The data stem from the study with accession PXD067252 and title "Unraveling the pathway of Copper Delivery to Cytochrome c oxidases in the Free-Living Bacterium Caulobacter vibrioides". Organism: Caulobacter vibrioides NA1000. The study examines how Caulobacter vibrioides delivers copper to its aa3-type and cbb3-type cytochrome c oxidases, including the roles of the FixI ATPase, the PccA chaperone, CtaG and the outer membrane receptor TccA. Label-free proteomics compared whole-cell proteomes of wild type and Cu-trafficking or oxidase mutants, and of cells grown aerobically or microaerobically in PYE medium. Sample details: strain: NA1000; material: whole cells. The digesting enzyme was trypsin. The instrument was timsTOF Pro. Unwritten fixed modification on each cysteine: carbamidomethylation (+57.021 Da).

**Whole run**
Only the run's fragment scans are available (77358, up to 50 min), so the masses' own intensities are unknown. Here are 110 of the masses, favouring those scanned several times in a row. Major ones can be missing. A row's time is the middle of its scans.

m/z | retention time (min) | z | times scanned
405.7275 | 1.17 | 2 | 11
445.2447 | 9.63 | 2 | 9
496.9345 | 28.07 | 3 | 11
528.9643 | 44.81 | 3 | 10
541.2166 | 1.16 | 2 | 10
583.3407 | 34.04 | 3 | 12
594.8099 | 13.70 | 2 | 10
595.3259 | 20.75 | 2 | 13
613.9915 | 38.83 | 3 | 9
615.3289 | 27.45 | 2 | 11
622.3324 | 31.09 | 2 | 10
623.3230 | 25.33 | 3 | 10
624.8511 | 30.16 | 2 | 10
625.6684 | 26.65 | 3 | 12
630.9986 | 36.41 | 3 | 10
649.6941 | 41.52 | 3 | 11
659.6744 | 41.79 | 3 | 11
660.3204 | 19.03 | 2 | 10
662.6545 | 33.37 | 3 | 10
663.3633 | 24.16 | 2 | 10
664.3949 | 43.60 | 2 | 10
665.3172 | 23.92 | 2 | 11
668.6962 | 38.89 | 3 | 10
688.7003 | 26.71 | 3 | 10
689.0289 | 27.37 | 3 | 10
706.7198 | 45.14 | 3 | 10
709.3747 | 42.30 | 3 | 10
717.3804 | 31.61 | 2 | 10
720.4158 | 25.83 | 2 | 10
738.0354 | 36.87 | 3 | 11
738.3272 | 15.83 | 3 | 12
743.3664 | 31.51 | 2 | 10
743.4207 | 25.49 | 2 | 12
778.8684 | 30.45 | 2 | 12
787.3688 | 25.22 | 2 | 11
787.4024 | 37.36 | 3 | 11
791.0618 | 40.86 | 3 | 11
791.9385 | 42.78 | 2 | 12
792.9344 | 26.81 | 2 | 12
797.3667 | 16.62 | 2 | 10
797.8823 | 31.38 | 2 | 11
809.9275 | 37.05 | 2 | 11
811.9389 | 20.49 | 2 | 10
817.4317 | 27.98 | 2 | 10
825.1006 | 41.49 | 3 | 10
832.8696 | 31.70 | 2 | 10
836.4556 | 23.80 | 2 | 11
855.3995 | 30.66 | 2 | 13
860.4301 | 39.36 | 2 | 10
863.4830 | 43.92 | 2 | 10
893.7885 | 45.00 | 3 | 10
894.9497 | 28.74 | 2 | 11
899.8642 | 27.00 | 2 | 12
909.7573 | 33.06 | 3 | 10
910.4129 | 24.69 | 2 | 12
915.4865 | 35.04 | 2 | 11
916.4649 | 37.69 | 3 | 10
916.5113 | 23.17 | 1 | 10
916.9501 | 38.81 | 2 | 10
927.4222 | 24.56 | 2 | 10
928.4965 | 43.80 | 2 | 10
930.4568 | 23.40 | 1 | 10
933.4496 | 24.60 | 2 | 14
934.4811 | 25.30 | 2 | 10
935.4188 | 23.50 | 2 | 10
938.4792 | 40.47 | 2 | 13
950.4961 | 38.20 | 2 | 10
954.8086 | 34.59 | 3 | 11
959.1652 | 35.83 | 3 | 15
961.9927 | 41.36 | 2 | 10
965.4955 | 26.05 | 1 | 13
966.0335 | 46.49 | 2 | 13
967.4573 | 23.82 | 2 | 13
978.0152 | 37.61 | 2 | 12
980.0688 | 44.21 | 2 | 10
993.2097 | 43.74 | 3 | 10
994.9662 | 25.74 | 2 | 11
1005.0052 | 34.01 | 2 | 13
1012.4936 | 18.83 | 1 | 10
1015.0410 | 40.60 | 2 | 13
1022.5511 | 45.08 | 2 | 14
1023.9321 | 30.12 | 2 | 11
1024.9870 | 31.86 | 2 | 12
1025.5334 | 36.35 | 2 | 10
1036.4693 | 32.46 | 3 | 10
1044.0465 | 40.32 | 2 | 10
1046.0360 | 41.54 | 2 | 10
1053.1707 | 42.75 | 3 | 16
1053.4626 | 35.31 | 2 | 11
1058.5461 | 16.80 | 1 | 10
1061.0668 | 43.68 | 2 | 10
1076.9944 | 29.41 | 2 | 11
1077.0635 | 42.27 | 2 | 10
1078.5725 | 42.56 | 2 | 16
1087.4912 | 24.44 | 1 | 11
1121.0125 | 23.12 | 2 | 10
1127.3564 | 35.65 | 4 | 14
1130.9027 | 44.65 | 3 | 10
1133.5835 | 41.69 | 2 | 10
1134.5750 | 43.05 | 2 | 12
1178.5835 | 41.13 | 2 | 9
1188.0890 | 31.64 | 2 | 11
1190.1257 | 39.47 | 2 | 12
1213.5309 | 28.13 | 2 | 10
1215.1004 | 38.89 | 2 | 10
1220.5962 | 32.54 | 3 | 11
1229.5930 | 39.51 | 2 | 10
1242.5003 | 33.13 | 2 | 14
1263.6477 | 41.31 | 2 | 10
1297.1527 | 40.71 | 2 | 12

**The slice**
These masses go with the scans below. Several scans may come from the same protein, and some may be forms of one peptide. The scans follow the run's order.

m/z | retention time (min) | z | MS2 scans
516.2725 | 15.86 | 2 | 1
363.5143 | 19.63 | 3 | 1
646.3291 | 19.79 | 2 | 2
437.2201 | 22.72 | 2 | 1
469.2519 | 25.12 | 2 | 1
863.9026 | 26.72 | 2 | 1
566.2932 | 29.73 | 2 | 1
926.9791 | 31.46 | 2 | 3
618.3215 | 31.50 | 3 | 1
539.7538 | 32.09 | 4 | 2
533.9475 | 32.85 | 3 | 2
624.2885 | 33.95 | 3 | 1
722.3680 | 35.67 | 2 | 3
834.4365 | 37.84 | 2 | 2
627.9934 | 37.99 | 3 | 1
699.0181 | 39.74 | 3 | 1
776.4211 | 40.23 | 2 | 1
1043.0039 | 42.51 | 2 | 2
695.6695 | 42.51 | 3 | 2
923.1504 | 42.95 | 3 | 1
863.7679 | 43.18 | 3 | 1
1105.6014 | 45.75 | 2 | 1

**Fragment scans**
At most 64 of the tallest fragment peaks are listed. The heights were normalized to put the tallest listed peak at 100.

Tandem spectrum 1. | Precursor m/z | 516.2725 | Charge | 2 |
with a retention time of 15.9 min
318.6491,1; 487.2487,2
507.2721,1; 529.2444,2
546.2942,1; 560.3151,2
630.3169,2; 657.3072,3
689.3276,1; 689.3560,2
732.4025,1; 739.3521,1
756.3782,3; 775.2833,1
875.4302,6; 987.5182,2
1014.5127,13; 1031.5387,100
ID: RWEGQVTR
Chance of being right: 90%
Identified fragments: 560.32: y5, 689.36: y6, 875.43: y7, 529.24: b4, 657.31: b5, 756.38: b6, 739.35: b6-NH3, 507.27: parent-H2O++, 1031.54: parent

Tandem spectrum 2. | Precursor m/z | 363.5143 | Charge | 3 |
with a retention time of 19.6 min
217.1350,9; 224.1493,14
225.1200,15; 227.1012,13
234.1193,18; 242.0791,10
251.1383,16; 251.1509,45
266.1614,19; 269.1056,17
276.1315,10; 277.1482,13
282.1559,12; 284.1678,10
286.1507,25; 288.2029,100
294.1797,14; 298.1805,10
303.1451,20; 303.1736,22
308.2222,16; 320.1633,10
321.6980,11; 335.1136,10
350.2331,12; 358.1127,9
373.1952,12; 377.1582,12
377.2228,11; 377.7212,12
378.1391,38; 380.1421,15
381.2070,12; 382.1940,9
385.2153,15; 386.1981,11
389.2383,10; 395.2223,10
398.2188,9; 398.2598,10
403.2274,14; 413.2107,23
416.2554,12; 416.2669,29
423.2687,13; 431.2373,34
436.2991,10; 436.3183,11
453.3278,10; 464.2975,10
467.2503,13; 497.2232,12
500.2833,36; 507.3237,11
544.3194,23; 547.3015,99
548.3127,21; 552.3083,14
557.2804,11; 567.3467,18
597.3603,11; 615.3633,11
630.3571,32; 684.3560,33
ID: FQEHMIQR
Chance of being right: 98%
Identified fragments: 303.17: y2, 416.27: y3, 547.30: y4, 684.36: y5, 276.13: b2, 286.15: y2-NH3

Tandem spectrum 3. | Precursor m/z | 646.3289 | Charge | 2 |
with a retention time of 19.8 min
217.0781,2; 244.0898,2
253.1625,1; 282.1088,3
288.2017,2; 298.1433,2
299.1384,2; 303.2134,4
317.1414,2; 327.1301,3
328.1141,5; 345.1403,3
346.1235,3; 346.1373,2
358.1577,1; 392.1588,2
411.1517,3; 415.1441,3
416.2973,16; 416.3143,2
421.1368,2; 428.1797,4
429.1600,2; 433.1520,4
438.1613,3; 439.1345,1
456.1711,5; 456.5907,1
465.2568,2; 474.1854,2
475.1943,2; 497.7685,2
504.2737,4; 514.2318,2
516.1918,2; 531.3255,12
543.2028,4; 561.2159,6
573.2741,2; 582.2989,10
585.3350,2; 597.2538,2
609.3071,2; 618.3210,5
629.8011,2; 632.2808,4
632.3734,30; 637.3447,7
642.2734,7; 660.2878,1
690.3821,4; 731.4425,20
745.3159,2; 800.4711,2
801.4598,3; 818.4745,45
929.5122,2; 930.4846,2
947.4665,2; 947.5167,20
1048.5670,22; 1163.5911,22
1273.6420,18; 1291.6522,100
ID: GADTESVTDLRK
Chance of being right: 99%
Identified fragments: 303.21: y2, 416.30: y3, 531.33: y4, 632.37: y5, 731.44: y6, 818.47: y7, 947.52: y8, 1048.57: y9, 1163.59: y10, 582.30: y10++, 244.09: b3, 345.14: b4, 474.19: b5, 561.22: b6, 660.29: b7, 573.27: b11++, 800.47: y7-H2O, 929.51: y8-H2O, 930.48: y8-NH3, 465.26: y8-H2O++, 609.31: y11-NH3++, 327.13: b4-H2O, 456.17: b5-H2O, 543.20: b6-H2O, 642.27: b7-H2O, 1291.65: parent, 328.11: internal DTE-H2O, 346.12: internal DTE

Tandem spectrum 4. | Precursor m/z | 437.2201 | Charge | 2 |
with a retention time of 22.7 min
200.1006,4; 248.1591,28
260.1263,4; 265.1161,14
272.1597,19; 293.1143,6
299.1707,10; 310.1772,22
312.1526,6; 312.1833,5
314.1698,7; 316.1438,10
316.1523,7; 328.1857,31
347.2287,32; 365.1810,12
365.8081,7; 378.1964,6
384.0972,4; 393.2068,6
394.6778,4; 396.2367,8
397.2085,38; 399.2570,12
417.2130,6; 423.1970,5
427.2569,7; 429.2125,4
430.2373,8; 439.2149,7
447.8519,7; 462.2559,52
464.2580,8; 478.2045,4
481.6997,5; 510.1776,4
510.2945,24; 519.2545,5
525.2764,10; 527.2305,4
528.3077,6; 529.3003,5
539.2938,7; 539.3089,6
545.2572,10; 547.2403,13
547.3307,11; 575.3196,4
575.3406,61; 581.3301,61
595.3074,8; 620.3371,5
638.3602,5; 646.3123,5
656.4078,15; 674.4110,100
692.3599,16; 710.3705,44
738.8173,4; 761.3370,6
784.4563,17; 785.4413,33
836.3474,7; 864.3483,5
ID: YEALSYK
Chance of being right: 99%
Identified fragments: 310.18: y2, 397.21: y3, 510.29: y4, 581.33: y5, 710.37: y6, 293.11: b2, 692.36: y6-H2O, 265.12: a2, 272.16: internal ALS, 314.17: internal EAL
Probable co-eluting peptide: AQVIDVTK, 2+, precursor 437.25. Ions: 248.16: y2, 299.17: b3, 347.23: y3, 462.26: y4, 575.34: y5, 674.41: y6

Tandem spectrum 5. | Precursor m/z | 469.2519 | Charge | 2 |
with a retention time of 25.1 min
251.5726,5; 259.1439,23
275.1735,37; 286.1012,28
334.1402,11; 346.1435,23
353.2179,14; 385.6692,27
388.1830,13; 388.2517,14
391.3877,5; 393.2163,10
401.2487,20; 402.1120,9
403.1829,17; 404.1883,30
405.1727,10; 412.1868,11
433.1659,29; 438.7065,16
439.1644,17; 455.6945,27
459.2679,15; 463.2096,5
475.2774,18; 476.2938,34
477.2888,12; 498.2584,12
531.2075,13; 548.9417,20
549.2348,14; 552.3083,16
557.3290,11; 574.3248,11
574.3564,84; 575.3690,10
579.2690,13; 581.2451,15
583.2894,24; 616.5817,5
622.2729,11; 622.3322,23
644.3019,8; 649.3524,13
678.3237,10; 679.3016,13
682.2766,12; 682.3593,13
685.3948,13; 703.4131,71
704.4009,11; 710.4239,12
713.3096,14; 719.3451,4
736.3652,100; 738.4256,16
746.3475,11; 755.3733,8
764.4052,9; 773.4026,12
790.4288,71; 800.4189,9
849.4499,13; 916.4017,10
ID: FSEVSLQK
Chance of being right: 99%
Identified fragments: 275.17: y2, 388.25: y3, 574.36: y5, 790.43: y7, 463.21: b4, 557.33: y5-NH3, 685.39: y6-H2O, 773.40: y7-NH3, 346.14: b3-H2O, 403.18: internal SEVS

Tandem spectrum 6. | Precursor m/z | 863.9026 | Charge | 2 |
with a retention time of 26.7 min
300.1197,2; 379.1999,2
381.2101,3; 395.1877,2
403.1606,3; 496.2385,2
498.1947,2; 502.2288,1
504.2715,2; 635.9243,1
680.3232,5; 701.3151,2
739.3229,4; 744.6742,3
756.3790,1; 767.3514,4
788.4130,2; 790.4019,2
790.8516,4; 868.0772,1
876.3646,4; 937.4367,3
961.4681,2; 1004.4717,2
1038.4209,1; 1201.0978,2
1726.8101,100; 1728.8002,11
ID: RVQFGAEGDSPSDFSK
Chance of being right: 90%
Identified fragments: 381.21: y3, 496.24: y4, 680.32: y6, 767.35: y7, 788.41: b7, 790.85: b15++

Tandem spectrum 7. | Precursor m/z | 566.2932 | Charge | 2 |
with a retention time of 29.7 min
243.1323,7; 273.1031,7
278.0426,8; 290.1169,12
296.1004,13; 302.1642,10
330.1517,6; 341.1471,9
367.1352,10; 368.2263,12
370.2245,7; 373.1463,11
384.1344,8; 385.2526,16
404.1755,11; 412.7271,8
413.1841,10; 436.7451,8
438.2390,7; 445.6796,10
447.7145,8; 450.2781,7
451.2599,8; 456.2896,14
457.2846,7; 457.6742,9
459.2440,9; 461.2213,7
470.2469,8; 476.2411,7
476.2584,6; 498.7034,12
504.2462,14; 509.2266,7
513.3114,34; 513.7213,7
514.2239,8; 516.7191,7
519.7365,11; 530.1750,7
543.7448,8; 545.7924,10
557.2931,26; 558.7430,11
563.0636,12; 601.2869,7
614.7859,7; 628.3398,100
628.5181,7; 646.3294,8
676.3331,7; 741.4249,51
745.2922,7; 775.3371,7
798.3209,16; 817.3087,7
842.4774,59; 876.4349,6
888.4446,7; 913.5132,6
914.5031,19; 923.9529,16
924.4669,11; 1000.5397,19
ID: MSATLDGAPIR
Chance of being right: 99%
Identified fragments: 385.25: y3, 456.29: y4, 513.31: y5, 628.34: y6, 741.42: y7, 842.48: y8, 913.51: y9, 1000.54: y10, 290.12: b3, 504.25: b5, 368.23: y3-NH3, 412.73: y8-H2O++, 557.29: parent-H2O++, 341.15: internal DGAP

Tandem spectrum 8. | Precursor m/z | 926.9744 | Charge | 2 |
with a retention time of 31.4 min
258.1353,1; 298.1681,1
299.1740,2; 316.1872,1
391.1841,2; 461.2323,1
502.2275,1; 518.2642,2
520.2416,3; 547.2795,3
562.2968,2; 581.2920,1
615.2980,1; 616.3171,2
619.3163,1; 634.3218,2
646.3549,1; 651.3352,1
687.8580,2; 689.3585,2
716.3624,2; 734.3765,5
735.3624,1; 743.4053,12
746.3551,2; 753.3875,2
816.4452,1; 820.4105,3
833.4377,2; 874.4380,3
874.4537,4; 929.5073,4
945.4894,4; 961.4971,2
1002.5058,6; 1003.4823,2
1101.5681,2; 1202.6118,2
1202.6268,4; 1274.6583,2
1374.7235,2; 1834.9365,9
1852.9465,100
ID: TLTYTATVGAMPVRDEK
Chance of being right: 99%
Identified fragments: 391.18: y3, 547.28: y4, 646.35: y5, 743.41: y6, 874.44: y7, 945.49: y8, 1002.51: y9, 1101.57: y10, 1202.63: y11, 1374.72: y13, 687.86: y13++, 316.19: b3, 651.34: b6, 461.23: b4-H2O, 562.30: b5-H2O, 734.38: b7-H2O, 833.44: b8-H2O, 961.50: b10-H2O, 1852.95: parent

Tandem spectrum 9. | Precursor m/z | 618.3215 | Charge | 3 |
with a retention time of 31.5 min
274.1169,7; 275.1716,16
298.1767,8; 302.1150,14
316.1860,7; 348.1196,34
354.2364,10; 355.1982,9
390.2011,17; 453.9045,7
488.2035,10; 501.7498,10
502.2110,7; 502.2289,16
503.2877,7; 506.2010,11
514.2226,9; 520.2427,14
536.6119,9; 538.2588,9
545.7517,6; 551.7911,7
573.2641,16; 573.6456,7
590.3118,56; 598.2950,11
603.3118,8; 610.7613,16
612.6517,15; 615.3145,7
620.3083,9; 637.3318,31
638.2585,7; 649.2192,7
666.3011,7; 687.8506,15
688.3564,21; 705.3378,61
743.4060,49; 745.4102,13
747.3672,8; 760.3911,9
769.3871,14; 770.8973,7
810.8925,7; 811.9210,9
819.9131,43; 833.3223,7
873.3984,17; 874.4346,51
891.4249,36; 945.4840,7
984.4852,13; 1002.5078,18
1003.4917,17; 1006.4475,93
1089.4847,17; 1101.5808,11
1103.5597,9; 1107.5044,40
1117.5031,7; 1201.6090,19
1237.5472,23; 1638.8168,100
Same neutral mass as scan 8, at another charge and at about the same time. Shared peaks include scan 8's b3, y6, y7, y8, y9, y10 and y13++.
ID: TLTYTATVGAMPVRDEK
Chance of being right: 99%
Identified fragments: 743.41: y6, 874.43: y7, 945.48: y8, 1002.51: y9, 501.75: y9++, 1101.58: y10, 637.33: y12++, 687.85: y13++, 769.39: y14++, 1638.82: y15, 819.91: y15++, 316.19: b3, 984.49: y9-H2O, 760.39: y14-H2O++, 298.18: b3-H2O, 612.65: parent-NH3+++, 688.36: y13++ isotope

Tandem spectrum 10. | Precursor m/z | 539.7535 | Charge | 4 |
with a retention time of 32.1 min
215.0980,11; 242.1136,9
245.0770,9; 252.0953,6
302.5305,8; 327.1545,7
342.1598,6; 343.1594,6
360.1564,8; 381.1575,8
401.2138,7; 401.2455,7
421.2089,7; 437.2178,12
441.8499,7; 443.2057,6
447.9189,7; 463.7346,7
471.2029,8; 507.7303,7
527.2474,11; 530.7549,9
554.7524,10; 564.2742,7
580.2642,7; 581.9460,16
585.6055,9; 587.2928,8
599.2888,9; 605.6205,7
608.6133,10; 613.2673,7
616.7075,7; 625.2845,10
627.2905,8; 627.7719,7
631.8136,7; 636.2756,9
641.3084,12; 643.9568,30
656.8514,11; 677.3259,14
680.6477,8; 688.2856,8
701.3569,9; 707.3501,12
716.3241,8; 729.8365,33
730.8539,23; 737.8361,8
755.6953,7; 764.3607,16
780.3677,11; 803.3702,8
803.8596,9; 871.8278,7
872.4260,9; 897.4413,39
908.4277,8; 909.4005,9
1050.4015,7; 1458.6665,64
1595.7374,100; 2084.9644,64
ID: AGVDAFHGLEFDGGAHDRER
Chance of being right: 90%
Identified fragments: 897.44: y8, 580.26: y10++, 1458.67: y13, 729.84: y13++, 1595.74: y14, 2084.96: y19, 343.16: b4, 636.28: y11-NH3++

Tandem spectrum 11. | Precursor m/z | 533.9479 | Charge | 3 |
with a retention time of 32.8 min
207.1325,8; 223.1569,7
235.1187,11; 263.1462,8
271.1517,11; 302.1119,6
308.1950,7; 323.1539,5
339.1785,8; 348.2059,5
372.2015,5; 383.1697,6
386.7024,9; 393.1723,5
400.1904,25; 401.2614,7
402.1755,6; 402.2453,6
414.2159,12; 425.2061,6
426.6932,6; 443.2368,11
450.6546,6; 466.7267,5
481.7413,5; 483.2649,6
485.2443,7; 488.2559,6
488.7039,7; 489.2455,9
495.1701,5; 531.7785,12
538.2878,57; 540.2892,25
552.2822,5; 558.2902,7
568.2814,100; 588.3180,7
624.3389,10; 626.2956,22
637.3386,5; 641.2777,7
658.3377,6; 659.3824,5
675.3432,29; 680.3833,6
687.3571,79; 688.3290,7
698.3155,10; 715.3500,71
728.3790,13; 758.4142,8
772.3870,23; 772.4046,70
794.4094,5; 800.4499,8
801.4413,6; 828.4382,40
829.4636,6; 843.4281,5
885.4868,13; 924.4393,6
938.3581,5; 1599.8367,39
ID: RNEPAFLPHIYDK
Chance of being right: 99%
Identified fragments: 425.21: y3, 538.29: y4, 675.34: y5, 772.40: y6, 386.70: y6++, 885.49: y7, 443.24: y7++, 271.15: b2, 400.19: b3, 568.28: b5, 715.35: b6, 828.44: b7, 531.78: b9++, 588.32: b10++, 383.17: b3-NH3, 698.32: b6-NH3, 372.20: a3, 540.29: a5, 687.36: a6, 1599.84: parent, 235.12: internal PH, 348.21: internal LPH, 414.22: internal HIY, 626.30: internal PHIYD

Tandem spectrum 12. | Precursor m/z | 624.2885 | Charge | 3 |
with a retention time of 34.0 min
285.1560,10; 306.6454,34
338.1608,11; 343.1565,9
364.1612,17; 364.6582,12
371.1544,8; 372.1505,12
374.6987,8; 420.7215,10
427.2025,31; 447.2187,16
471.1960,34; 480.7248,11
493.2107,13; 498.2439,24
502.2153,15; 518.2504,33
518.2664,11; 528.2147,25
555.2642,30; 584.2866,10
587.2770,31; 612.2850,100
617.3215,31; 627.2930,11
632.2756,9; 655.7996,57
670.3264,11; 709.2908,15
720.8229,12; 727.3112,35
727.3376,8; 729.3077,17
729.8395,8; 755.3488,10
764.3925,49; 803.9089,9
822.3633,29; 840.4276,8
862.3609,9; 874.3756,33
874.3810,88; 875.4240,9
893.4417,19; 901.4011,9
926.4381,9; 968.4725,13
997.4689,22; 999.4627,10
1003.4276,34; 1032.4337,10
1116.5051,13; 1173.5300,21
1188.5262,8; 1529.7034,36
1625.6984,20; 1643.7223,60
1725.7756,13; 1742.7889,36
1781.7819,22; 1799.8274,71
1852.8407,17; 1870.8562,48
Relative to scan 10, this peptide measures about 285.14 Da lighter. Shared peaks include scan 10's b4. Shifted by that mass, divided by the ion's charge: that scan's y8 to 612.29 (y6 here), y13 to 1173.53 (y11 here), y13++ to 587.28 (y11++ here), y19 to 1799.83 (y17 here).
ID: AGVDAFHGLEFDGGAHDR
Chance of being right: 99%
Identified fragments: 427.20: y3, 498.24: y4, 555.26: y5, 612.29: y6, 306.65: y6++, 727.31: y7, 364.16: y7++, 874.38: y8, 1003.43: y9, 502.22: y9++, 1116.51: y10, 1173.53: y11, 587.28: y11++, 655.80: y12++, 1643.72: y15, 822.36: y15++, 1742.79: y16, 1799.83: y17, 343.16: b4, 755.35: b8, 997.47: b10, 709.29: y7-H2O, 493.21: y9-H2O++, 720.82: y13-NH3++, 1625.70: y15-H2O, 1725.78: y16-NH3, 1781.78: y17-H2O, 1870.86: parent, 471.20: internal DAFH

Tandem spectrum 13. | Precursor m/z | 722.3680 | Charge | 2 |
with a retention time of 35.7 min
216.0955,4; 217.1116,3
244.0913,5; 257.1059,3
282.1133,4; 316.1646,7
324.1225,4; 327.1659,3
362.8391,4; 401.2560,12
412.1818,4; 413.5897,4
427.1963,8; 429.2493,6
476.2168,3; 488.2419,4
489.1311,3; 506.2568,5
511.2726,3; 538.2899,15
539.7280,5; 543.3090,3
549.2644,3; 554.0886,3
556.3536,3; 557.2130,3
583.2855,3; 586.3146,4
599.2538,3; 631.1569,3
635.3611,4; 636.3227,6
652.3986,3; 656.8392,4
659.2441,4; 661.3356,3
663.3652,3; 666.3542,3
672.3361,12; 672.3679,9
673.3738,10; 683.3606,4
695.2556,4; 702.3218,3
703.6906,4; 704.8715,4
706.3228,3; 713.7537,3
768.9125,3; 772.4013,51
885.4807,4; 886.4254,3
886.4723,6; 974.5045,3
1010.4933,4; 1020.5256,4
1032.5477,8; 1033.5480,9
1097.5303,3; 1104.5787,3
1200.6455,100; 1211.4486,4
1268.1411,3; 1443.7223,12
Compared with scan 11, this peptide measures about 156.10 Da lighter. Shared peaks include that scan's y4, y6 and y7. Shifted by that mass: scan 11's b3 to 244.09 (b2 here), b5 to 412.18 (b4 here), b7 to 672.34 (b6 here).
ID: NEPAFLPHIYDK
Chance of being right: 90%
Identified fragments: 538.29: y4, 772.40: y6, 885.48: y7, 1032.55: y8, 1200.65: y10, 244.09: b2, 412.18: b4, 672.34: b6, 656.84: y11-NH3++, 324.12: b3-NH3, 583.29: b10-NH3++, 216.10: a2, 1443.72: parent, 316.16: internal PAF, 429.25: internal PAFL, 663.37: internal PAFLPH, 1033.55: y8 isotope

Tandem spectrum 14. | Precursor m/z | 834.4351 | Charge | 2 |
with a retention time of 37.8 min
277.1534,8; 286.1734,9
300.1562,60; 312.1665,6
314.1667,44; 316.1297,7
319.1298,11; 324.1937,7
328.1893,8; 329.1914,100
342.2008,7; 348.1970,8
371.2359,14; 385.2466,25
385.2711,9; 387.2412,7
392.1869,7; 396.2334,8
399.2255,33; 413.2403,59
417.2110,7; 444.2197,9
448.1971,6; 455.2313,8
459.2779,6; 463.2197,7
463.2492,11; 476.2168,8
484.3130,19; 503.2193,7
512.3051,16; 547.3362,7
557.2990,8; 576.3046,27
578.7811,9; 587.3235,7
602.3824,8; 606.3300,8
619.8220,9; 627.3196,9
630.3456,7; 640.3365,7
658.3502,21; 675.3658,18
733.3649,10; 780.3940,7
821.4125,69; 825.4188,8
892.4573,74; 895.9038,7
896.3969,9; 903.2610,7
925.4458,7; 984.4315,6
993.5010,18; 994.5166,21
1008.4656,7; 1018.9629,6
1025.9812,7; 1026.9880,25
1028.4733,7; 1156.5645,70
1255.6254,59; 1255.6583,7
ID: IAEVVYTAYTLDGPR
Chance of being right: 99%
Identified fragments: 329.19: y3, 444.22: y4, 557.30: y5, 658.35: y6, 821.41: y7, 892.46: y8, 993.50: y9, 1156.56: y10, 578.78: y10++, 1255.63: y11, 314.17: b3, 413.24: b4, 512.31: b5, 675.37: b6, 312.17: y3-NH3, 640.34: y6-H2O, 733.36: y13-H2O++, 286.17: a3, 484.31: a5, 825.42: parent-H2O++, 300.16: internal AEV, 399.23: internal AEVV

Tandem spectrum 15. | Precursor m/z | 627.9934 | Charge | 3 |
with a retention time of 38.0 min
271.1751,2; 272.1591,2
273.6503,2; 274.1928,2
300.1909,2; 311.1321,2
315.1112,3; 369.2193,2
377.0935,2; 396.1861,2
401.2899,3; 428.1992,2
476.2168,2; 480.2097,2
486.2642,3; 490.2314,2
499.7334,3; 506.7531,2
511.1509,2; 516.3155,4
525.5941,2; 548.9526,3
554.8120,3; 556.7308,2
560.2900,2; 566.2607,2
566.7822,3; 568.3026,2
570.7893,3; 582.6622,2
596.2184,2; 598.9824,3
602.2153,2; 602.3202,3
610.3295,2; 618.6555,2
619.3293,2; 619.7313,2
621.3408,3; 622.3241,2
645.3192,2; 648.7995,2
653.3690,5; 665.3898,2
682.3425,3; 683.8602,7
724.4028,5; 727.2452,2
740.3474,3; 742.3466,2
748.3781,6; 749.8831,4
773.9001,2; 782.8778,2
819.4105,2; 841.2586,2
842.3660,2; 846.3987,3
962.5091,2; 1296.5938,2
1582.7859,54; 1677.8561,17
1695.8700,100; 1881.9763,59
ID: SVLSEEEREVAHDILR
Chance of being right: 99%
Identified fragments: 401.29: y3, 516.32: y4, 653.37: y5, 724.40: y6, 554.81: y9++, 619.33: y10++, 683.86: y11++, 748.38: y12++, 1582.79: y13, 1695.87: y14, 598.98: y15+++, 300.19: b3, 645.32: b6, 271.18: y2-NH3, 610.33: y10-H2O++, 782.88: y13-H2O++, 1677.86: y14-H2O, 369.22: b4-H2O, 570.79: b10-H2O++, 622.32: parent-NH3+++, 1881.98: parent

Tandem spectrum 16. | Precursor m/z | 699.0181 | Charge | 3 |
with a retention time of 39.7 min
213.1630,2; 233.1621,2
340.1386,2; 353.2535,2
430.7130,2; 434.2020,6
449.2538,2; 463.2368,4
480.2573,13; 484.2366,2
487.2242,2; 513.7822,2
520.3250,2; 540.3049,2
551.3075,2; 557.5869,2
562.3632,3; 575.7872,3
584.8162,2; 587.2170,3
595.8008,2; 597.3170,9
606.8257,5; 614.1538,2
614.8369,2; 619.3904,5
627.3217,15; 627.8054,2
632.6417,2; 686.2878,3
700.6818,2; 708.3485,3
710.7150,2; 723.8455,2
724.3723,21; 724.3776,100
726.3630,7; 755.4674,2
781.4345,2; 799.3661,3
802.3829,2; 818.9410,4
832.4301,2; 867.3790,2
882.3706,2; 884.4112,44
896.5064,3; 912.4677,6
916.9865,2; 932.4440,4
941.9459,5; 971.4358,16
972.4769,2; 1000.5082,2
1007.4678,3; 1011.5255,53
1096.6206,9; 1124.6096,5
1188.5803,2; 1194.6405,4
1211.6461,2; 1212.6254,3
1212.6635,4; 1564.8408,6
ID: VLIVHGYNDLSCPFFASR
Chance of being right: 99%
Identified fragments: 480.26: y4, 627.32: y5, 724.38: y6, 884.41: y7, 971.44: y8, 941.95: y16++, 213.16: b2, 562.36: b5, 619.39: b6, 896.51: b8, 1011.53: b9, 1124.61: b10, 1211.65: b11, 463.24: y4-NH3, 867.38: y7-NH3, 434.20: y7-NH3++, 597.32: b11-H2O++, 726.36: b13-NH3++, 1096.62: a10

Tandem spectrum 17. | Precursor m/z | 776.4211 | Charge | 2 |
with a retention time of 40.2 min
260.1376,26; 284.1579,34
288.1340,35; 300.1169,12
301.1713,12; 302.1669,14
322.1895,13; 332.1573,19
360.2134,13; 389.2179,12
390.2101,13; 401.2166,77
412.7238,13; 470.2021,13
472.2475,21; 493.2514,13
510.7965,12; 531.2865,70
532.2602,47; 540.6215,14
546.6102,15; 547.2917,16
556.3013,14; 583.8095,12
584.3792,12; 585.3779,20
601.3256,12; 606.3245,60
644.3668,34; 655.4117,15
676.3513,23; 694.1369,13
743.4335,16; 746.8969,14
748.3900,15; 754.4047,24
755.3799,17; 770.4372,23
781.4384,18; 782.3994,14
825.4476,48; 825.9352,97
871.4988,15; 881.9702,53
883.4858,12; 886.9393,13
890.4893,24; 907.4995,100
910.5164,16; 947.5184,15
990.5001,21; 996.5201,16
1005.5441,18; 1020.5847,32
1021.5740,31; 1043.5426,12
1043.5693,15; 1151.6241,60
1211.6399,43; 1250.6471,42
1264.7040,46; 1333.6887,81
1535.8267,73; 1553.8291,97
ID: TWLMIHDAGPLGLK
Chance of being right: 99%
Identified fragments: 584.38: y6, 655.41: y7, 770.44: y8, 907.50: y9, 1020.58: y10, 510.80: y10++, 1151.62: y11, 1264.70: y12, 288.13: b2, 401.22: b3, 532.26: b4, 782.40: b6, 260.14: a2, 754.40: a6
Probable co-eluting peptide: KAGEEGLAPHFITIANIQPADGGAVIAAGNAK, 4+, precursor 776.17. Ions: 531.29: y6, 871.50: y10, 990.50: b10, 1043.54: y12, 1211.64: y14, 1250.65: b12, 1535.83: b15

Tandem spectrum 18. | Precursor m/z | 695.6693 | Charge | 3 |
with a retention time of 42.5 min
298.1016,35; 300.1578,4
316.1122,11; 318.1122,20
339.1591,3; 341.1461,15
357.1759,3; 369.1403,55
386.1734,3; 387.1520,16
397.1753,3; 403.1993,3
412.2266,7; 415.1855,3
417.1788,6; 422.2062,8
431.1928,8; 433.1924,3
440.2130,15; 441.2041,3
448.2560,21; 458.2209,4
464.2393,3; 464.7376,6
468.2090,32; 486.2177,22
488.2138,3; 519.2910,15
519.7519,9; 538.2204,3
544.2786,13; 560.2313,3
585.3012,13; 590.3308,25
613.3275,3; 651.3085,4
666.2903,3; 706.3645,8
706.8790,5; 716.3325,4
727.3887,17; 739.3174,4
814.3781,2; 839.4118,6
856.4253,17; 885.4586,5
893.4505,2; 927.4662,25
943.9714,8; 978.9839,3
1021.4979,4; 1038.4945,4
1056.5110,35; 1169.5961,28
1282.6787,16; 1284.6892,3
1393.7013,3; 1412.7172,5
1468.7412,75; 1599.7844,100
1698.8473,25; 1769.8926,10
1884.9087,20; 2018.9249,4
ID: EADAVMGEILEAEHAAGPFK
Chance of being right: 99%
Identified fragments: 448.26: y4, 519.29: y5, 590.33: y6, 727.39: y7, 856.43: y8, 927.47: y9, 464.24: y9++, 1056.51: y10, 1169.60: y11, 585.30: y11++, 1282.68: y12, 706.36: y13++, 1468.74: y14, 1599.78: y15, 1698.85: y16, 1769.89: y17, 885.46: y17++, 1884.91: y18, 316.11: b3, 387.15: b4, 486.22: b5, 839.41: y8-NH3, 1038.49: y10-H2O, 519.75: y10-H2O++, 1393.70: y13-H2O, 298.10: b3-H2O, 369.14: b4-H2O, 468.21: b5-H2O, 458.22: a5, 300.16: internal GEI, 318.11: internal MGE, 357.18: internal ADAV, 417.18: internal DAVM, 431.19: internal MGEI

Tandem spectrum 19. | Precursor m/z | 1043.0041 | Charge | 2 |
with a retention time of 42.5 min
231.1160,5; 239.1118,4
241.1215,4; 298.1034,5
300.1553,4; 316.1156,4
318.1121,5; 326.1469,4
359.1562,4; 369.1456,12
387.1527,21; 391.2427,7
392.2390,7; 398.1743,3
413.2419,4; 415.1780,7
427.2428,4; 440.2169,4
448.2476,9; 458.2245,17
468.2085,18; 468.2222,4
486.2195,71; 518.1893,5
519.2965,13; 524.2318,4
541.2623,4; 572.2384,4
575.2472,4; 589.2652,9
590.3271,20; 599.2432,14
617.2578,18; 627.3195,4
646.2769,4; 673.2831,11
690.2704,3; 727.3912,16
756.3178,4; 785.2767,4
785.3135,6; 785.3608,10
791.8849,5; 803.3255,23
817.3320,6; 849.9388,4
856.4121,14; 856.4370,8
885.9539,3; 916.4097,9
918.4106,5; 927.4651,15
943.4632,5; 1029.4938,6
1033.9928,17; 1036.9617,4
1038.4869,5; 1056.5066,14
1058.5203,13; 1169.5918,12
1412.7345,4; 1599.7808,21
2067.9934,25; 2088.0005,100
Same neutral mass as scan 18, in a different charge state and at about the same time. Recurring here: that scan's y5, y6, y7, y8, y9, y10, y11 and y15.
ID: EADAVMGEILEAEHAAGPFK
Chance of being right: 99%
Identified fragments: 448.25: y4, 519.30: y5, 590.33: y6, 727.39: y7, 856.44: y8, 927.47: y9, 1056.51: y10, 1169.59: y11, 1599.78: y15, 849.94: y16++, 316.12: b3, 387.15: b4, 486.22: b5, 617.26: b6, 803.33: b8, 916.41: b9, 1029.49: b10, 1038.49: y10-H2O, 791.88: y15-NH3++, 298.10: b3-H2O, 369.15: b4-H2O, 468.21: b5-H2O, 599.24: b6-H2O, 785.31: b8-H2O, 359.16: a4, 458.22: a5, 589.27: a6, 1033.99: parent-H2O++, 231.12: internal VM, 300.16: internal GEI, 318.11: internal MGE, 413.24: internal GEIL

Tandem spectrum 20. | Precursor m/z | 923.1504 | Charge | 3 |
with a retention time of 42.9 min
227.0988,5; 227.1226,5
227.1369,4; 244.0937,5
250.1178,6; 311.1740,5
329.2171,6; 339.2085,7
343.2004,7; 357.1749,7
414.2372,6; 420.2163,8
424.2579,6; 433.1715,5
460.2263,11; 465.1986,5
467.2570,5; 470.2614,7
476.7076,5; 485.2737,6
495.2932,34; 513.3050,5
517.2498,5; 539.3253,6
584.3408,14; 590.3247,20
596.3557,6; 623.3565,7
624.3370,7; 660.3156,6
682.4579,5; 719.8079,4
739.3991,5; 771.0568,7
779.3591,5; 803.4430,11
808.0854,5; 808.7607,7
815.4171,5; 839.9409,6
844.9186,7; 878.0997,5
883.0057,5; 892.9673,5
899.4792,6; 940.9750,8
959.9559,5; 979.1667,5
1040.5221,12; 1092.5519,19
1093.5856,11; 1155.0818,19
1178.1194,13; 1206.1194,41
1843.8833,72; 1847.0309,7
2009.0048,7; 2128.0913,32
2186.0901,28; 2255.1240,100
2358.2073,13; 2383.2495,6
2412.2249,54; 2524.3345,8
ID: AATLGVAGPLEVVHGGDELDYIAVGSTR
Chance of being right: 90%
Identified fragments: 420.22: y4, 590.32: y6, 844.92: y16++, 1092.55: y21++, 2255.12: y22, 1206.12: y24++, 2524.33: y25, 414.24: b5, 513.31: b6, 584.34: b7, 343.20: y7-H2O++, 339.21: b4-H2O, 495.29: b6-H2O, 623.36: b8-H2O

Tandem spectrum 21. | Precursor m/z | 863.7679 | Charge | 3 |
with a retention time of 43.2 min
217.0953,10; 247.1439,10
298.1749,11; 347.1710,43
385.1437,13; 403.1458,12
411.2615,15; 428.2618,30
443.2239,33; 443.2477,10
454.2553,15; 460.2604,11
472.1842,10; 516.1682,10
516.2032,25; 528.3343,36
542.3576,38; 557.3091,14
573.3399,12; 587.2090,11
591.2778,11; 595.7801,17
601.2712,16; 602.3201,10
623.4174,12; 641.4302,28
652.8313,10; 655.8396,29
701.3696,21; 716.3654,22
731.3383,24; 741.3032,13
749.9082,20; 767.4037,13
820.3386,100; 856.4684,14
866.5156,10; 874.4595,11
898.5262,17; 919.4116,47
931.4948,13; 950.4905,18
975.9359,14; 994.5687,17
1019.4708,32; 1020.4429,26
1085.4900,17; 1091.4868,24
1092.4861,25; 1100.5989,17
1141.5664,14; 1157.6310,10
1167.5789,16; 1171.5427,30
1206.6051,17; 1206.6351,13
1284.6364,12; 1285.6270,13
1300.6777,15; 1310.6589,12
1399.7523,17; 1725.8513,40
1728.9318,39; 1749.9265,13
ID: ITTLLVEQGTEDVVATVCANDNAR
Chance of being right: 90%
Identified fragments: 820.34: y7, 919.41: y8, 1020.44: y9, 1091.49: y10, 595.78: y11++, 542.36: b5, 641.43: b6, 898.53: b8, 1300.68: b12, 1399.75: b13, 298.17: b3-H2O, 411.26: b4-H2O, 623.42: b6-H2O, 403.15: internal GTED, 1092.49: y10 isotope

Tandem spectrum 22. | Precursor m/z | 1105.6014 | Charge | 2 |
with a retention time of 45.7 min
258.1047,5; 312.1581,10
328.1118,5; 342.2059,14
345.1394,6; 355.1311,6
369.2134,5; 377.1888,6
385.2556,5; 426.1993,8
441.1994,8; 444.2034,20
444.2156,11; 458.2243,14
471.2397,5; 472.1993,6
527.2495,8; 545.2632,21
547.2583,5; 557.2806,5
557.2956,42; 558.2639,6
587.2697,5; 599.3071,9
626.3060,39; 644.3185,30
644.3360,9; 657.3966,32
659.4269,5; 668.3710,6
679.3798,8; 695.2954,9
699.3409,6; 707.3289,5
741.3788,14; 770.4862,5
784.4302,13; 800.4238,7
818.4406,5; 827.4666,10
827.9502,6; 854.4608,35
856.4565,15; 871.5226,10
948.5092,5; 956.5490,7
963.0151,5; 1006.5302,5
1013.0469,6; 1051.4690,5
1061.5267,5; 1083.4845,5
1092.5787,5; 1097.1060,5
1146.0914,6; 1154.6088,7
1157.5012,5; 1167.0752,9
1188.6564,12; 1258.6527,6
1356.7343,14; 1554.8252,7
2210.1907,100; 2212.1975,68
ID: VSQEISPLPAMWTLPSIAAAK
Chance of being right: 99%
Identified fragments: 657.40: y7, 770.49: y8, 871.52: y9, 1188.66: y11, 1356.73: y13, 827.47: y16++, 948.51: y18++, 444.20: b4, 557.30: b5, 644.32: b6, 741.38: b7, 854.46: b8, 818.44: y16-H2O++, 426.20: b4-H2O, 626.31: b6-H2O, 1097.11: parent-NH3++, 2210.19: parent, 345.14: internal SQE, 369.21: internal PSIA, 458.22: internal SQEI

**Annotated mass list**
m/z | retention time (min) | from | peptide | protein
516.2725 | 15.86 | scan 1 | RWEGQVTR | 8-oxo-dGTP diphosphatase (A0A0H3C810)
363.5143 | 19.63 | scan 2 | FQEHMIQR | DUF2336 domain-containing protein (A0A0H3CC06)
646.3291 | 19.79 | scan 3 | GADTESVTDLRK | Carboxypeptidase S1 (A0A0H3CDB9)
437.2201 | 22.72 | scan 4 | YEALSYK | Carboxypeptidase S1 (A0A0H3CDB9)
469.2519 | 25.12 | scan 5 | FSEVSLQK | DUF2336 domain-containing protein (A0A0H3CC06)
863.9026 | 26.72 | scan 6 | RVQFGAEGDSPSDFSK | Carboxypeptidase S1 (A0A0H3CDB9)
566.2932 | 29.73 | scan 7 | MSATLDGAPIR | Two-component response regulator (A0A0H3C740)
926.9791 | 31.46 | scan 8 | TLTYTATVGAMPVRDEK | Carboxypeptidase S1 (A0A0H3CDB9)
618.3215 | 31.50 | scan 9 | TLTYTATVGAMPVRDEK | Carboxypeptidase S1 (A0A0H3CDB9)
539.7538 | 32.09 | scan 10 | AGVDAFHGLEFDGGAHDRER | DUF2336 domain-containing protein (A0A0H3CC06)
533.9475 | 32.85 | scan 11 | RNEPAFLPHIYDK | Mg-dependent Dnase TatD (A0A0H3C8G2)
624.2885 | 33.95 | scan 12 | AGVDAFHGLEFDGGAHDR | DUF2336 domain-containing protein (A0A0H3CC06)
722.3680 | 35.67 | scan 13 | NEPAFLPHIYDK | Mg-dependent Dnase TatD (A0A0H3C8G2)
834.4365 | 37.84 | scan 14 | IAEVVYTAYTLDGPR | Carboxypeptidase S1 (A0A0H3CDB9)
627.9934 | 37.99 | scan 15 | SVLSEEEREVAHDILR | DUF2336 domain-containing protein (A0A0H3CC06)
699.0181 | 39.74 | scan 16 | VLIVHGYNDLSCPFFASR | Carboxypeptidase S1 (A0A0H3CDB9)
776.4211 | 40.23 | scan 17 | TWLMIHDAGPLGLK | DUF2336 domain-containing protein (A0A0H3CC06)
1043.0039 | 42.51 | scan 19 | EADAVMGEILEAEHAAGPFK | Mg-dependent Dnase TatD (A0A0H3C8G2)
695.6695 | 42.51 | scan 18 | EADAVMGEILEAEHAAGPFK | Mg-dependent Dnase TatD (A0A0H3C8G2)
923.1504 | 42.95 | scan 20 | AATLGVAGPLEVVHGGDELDYIAVGSTR | LysR-family transcriptional regulator (A0A0H3C6M6)
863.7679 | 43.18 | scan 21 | ITTLLVEQGTEDVVATVCANDNAR | DUF2336 domain-containing protein (A0A0H3CC06)
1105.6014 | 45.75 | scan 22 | VSQEISPLPAMWTLPSIAAAK | Carboxypeptidase S1 (A0A0H3CDB9)

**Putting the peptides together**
- Scans 2, 5, 10, 12, 15, 17 and 21: 7 peptides of DUF2336 domain-containing protein (CCNA_02408, A0A0H3CC06). These scans cover residues 39-54, 134-165, 287-300 and 318-345 of its 377 residues.
- Scans 3, 4, 6, 8, 9, 14, 16 and 22: 7 peptides of Carboxypeptidase S1 (CCNA_03531, A0A0H3CDB9). These scans cover residues 66-82, 86-100, 129-144, 253-273, 404-410, 420-431 and 441-458 of its 504 residues.
- Scans 11, 13, 18 and 19: 3 peptides of Mg-dependent Dnase TatD (CCNA_01898, A0A0H3C8G2). These scans cover residues 134-153 and 220-232 of its 262 residues.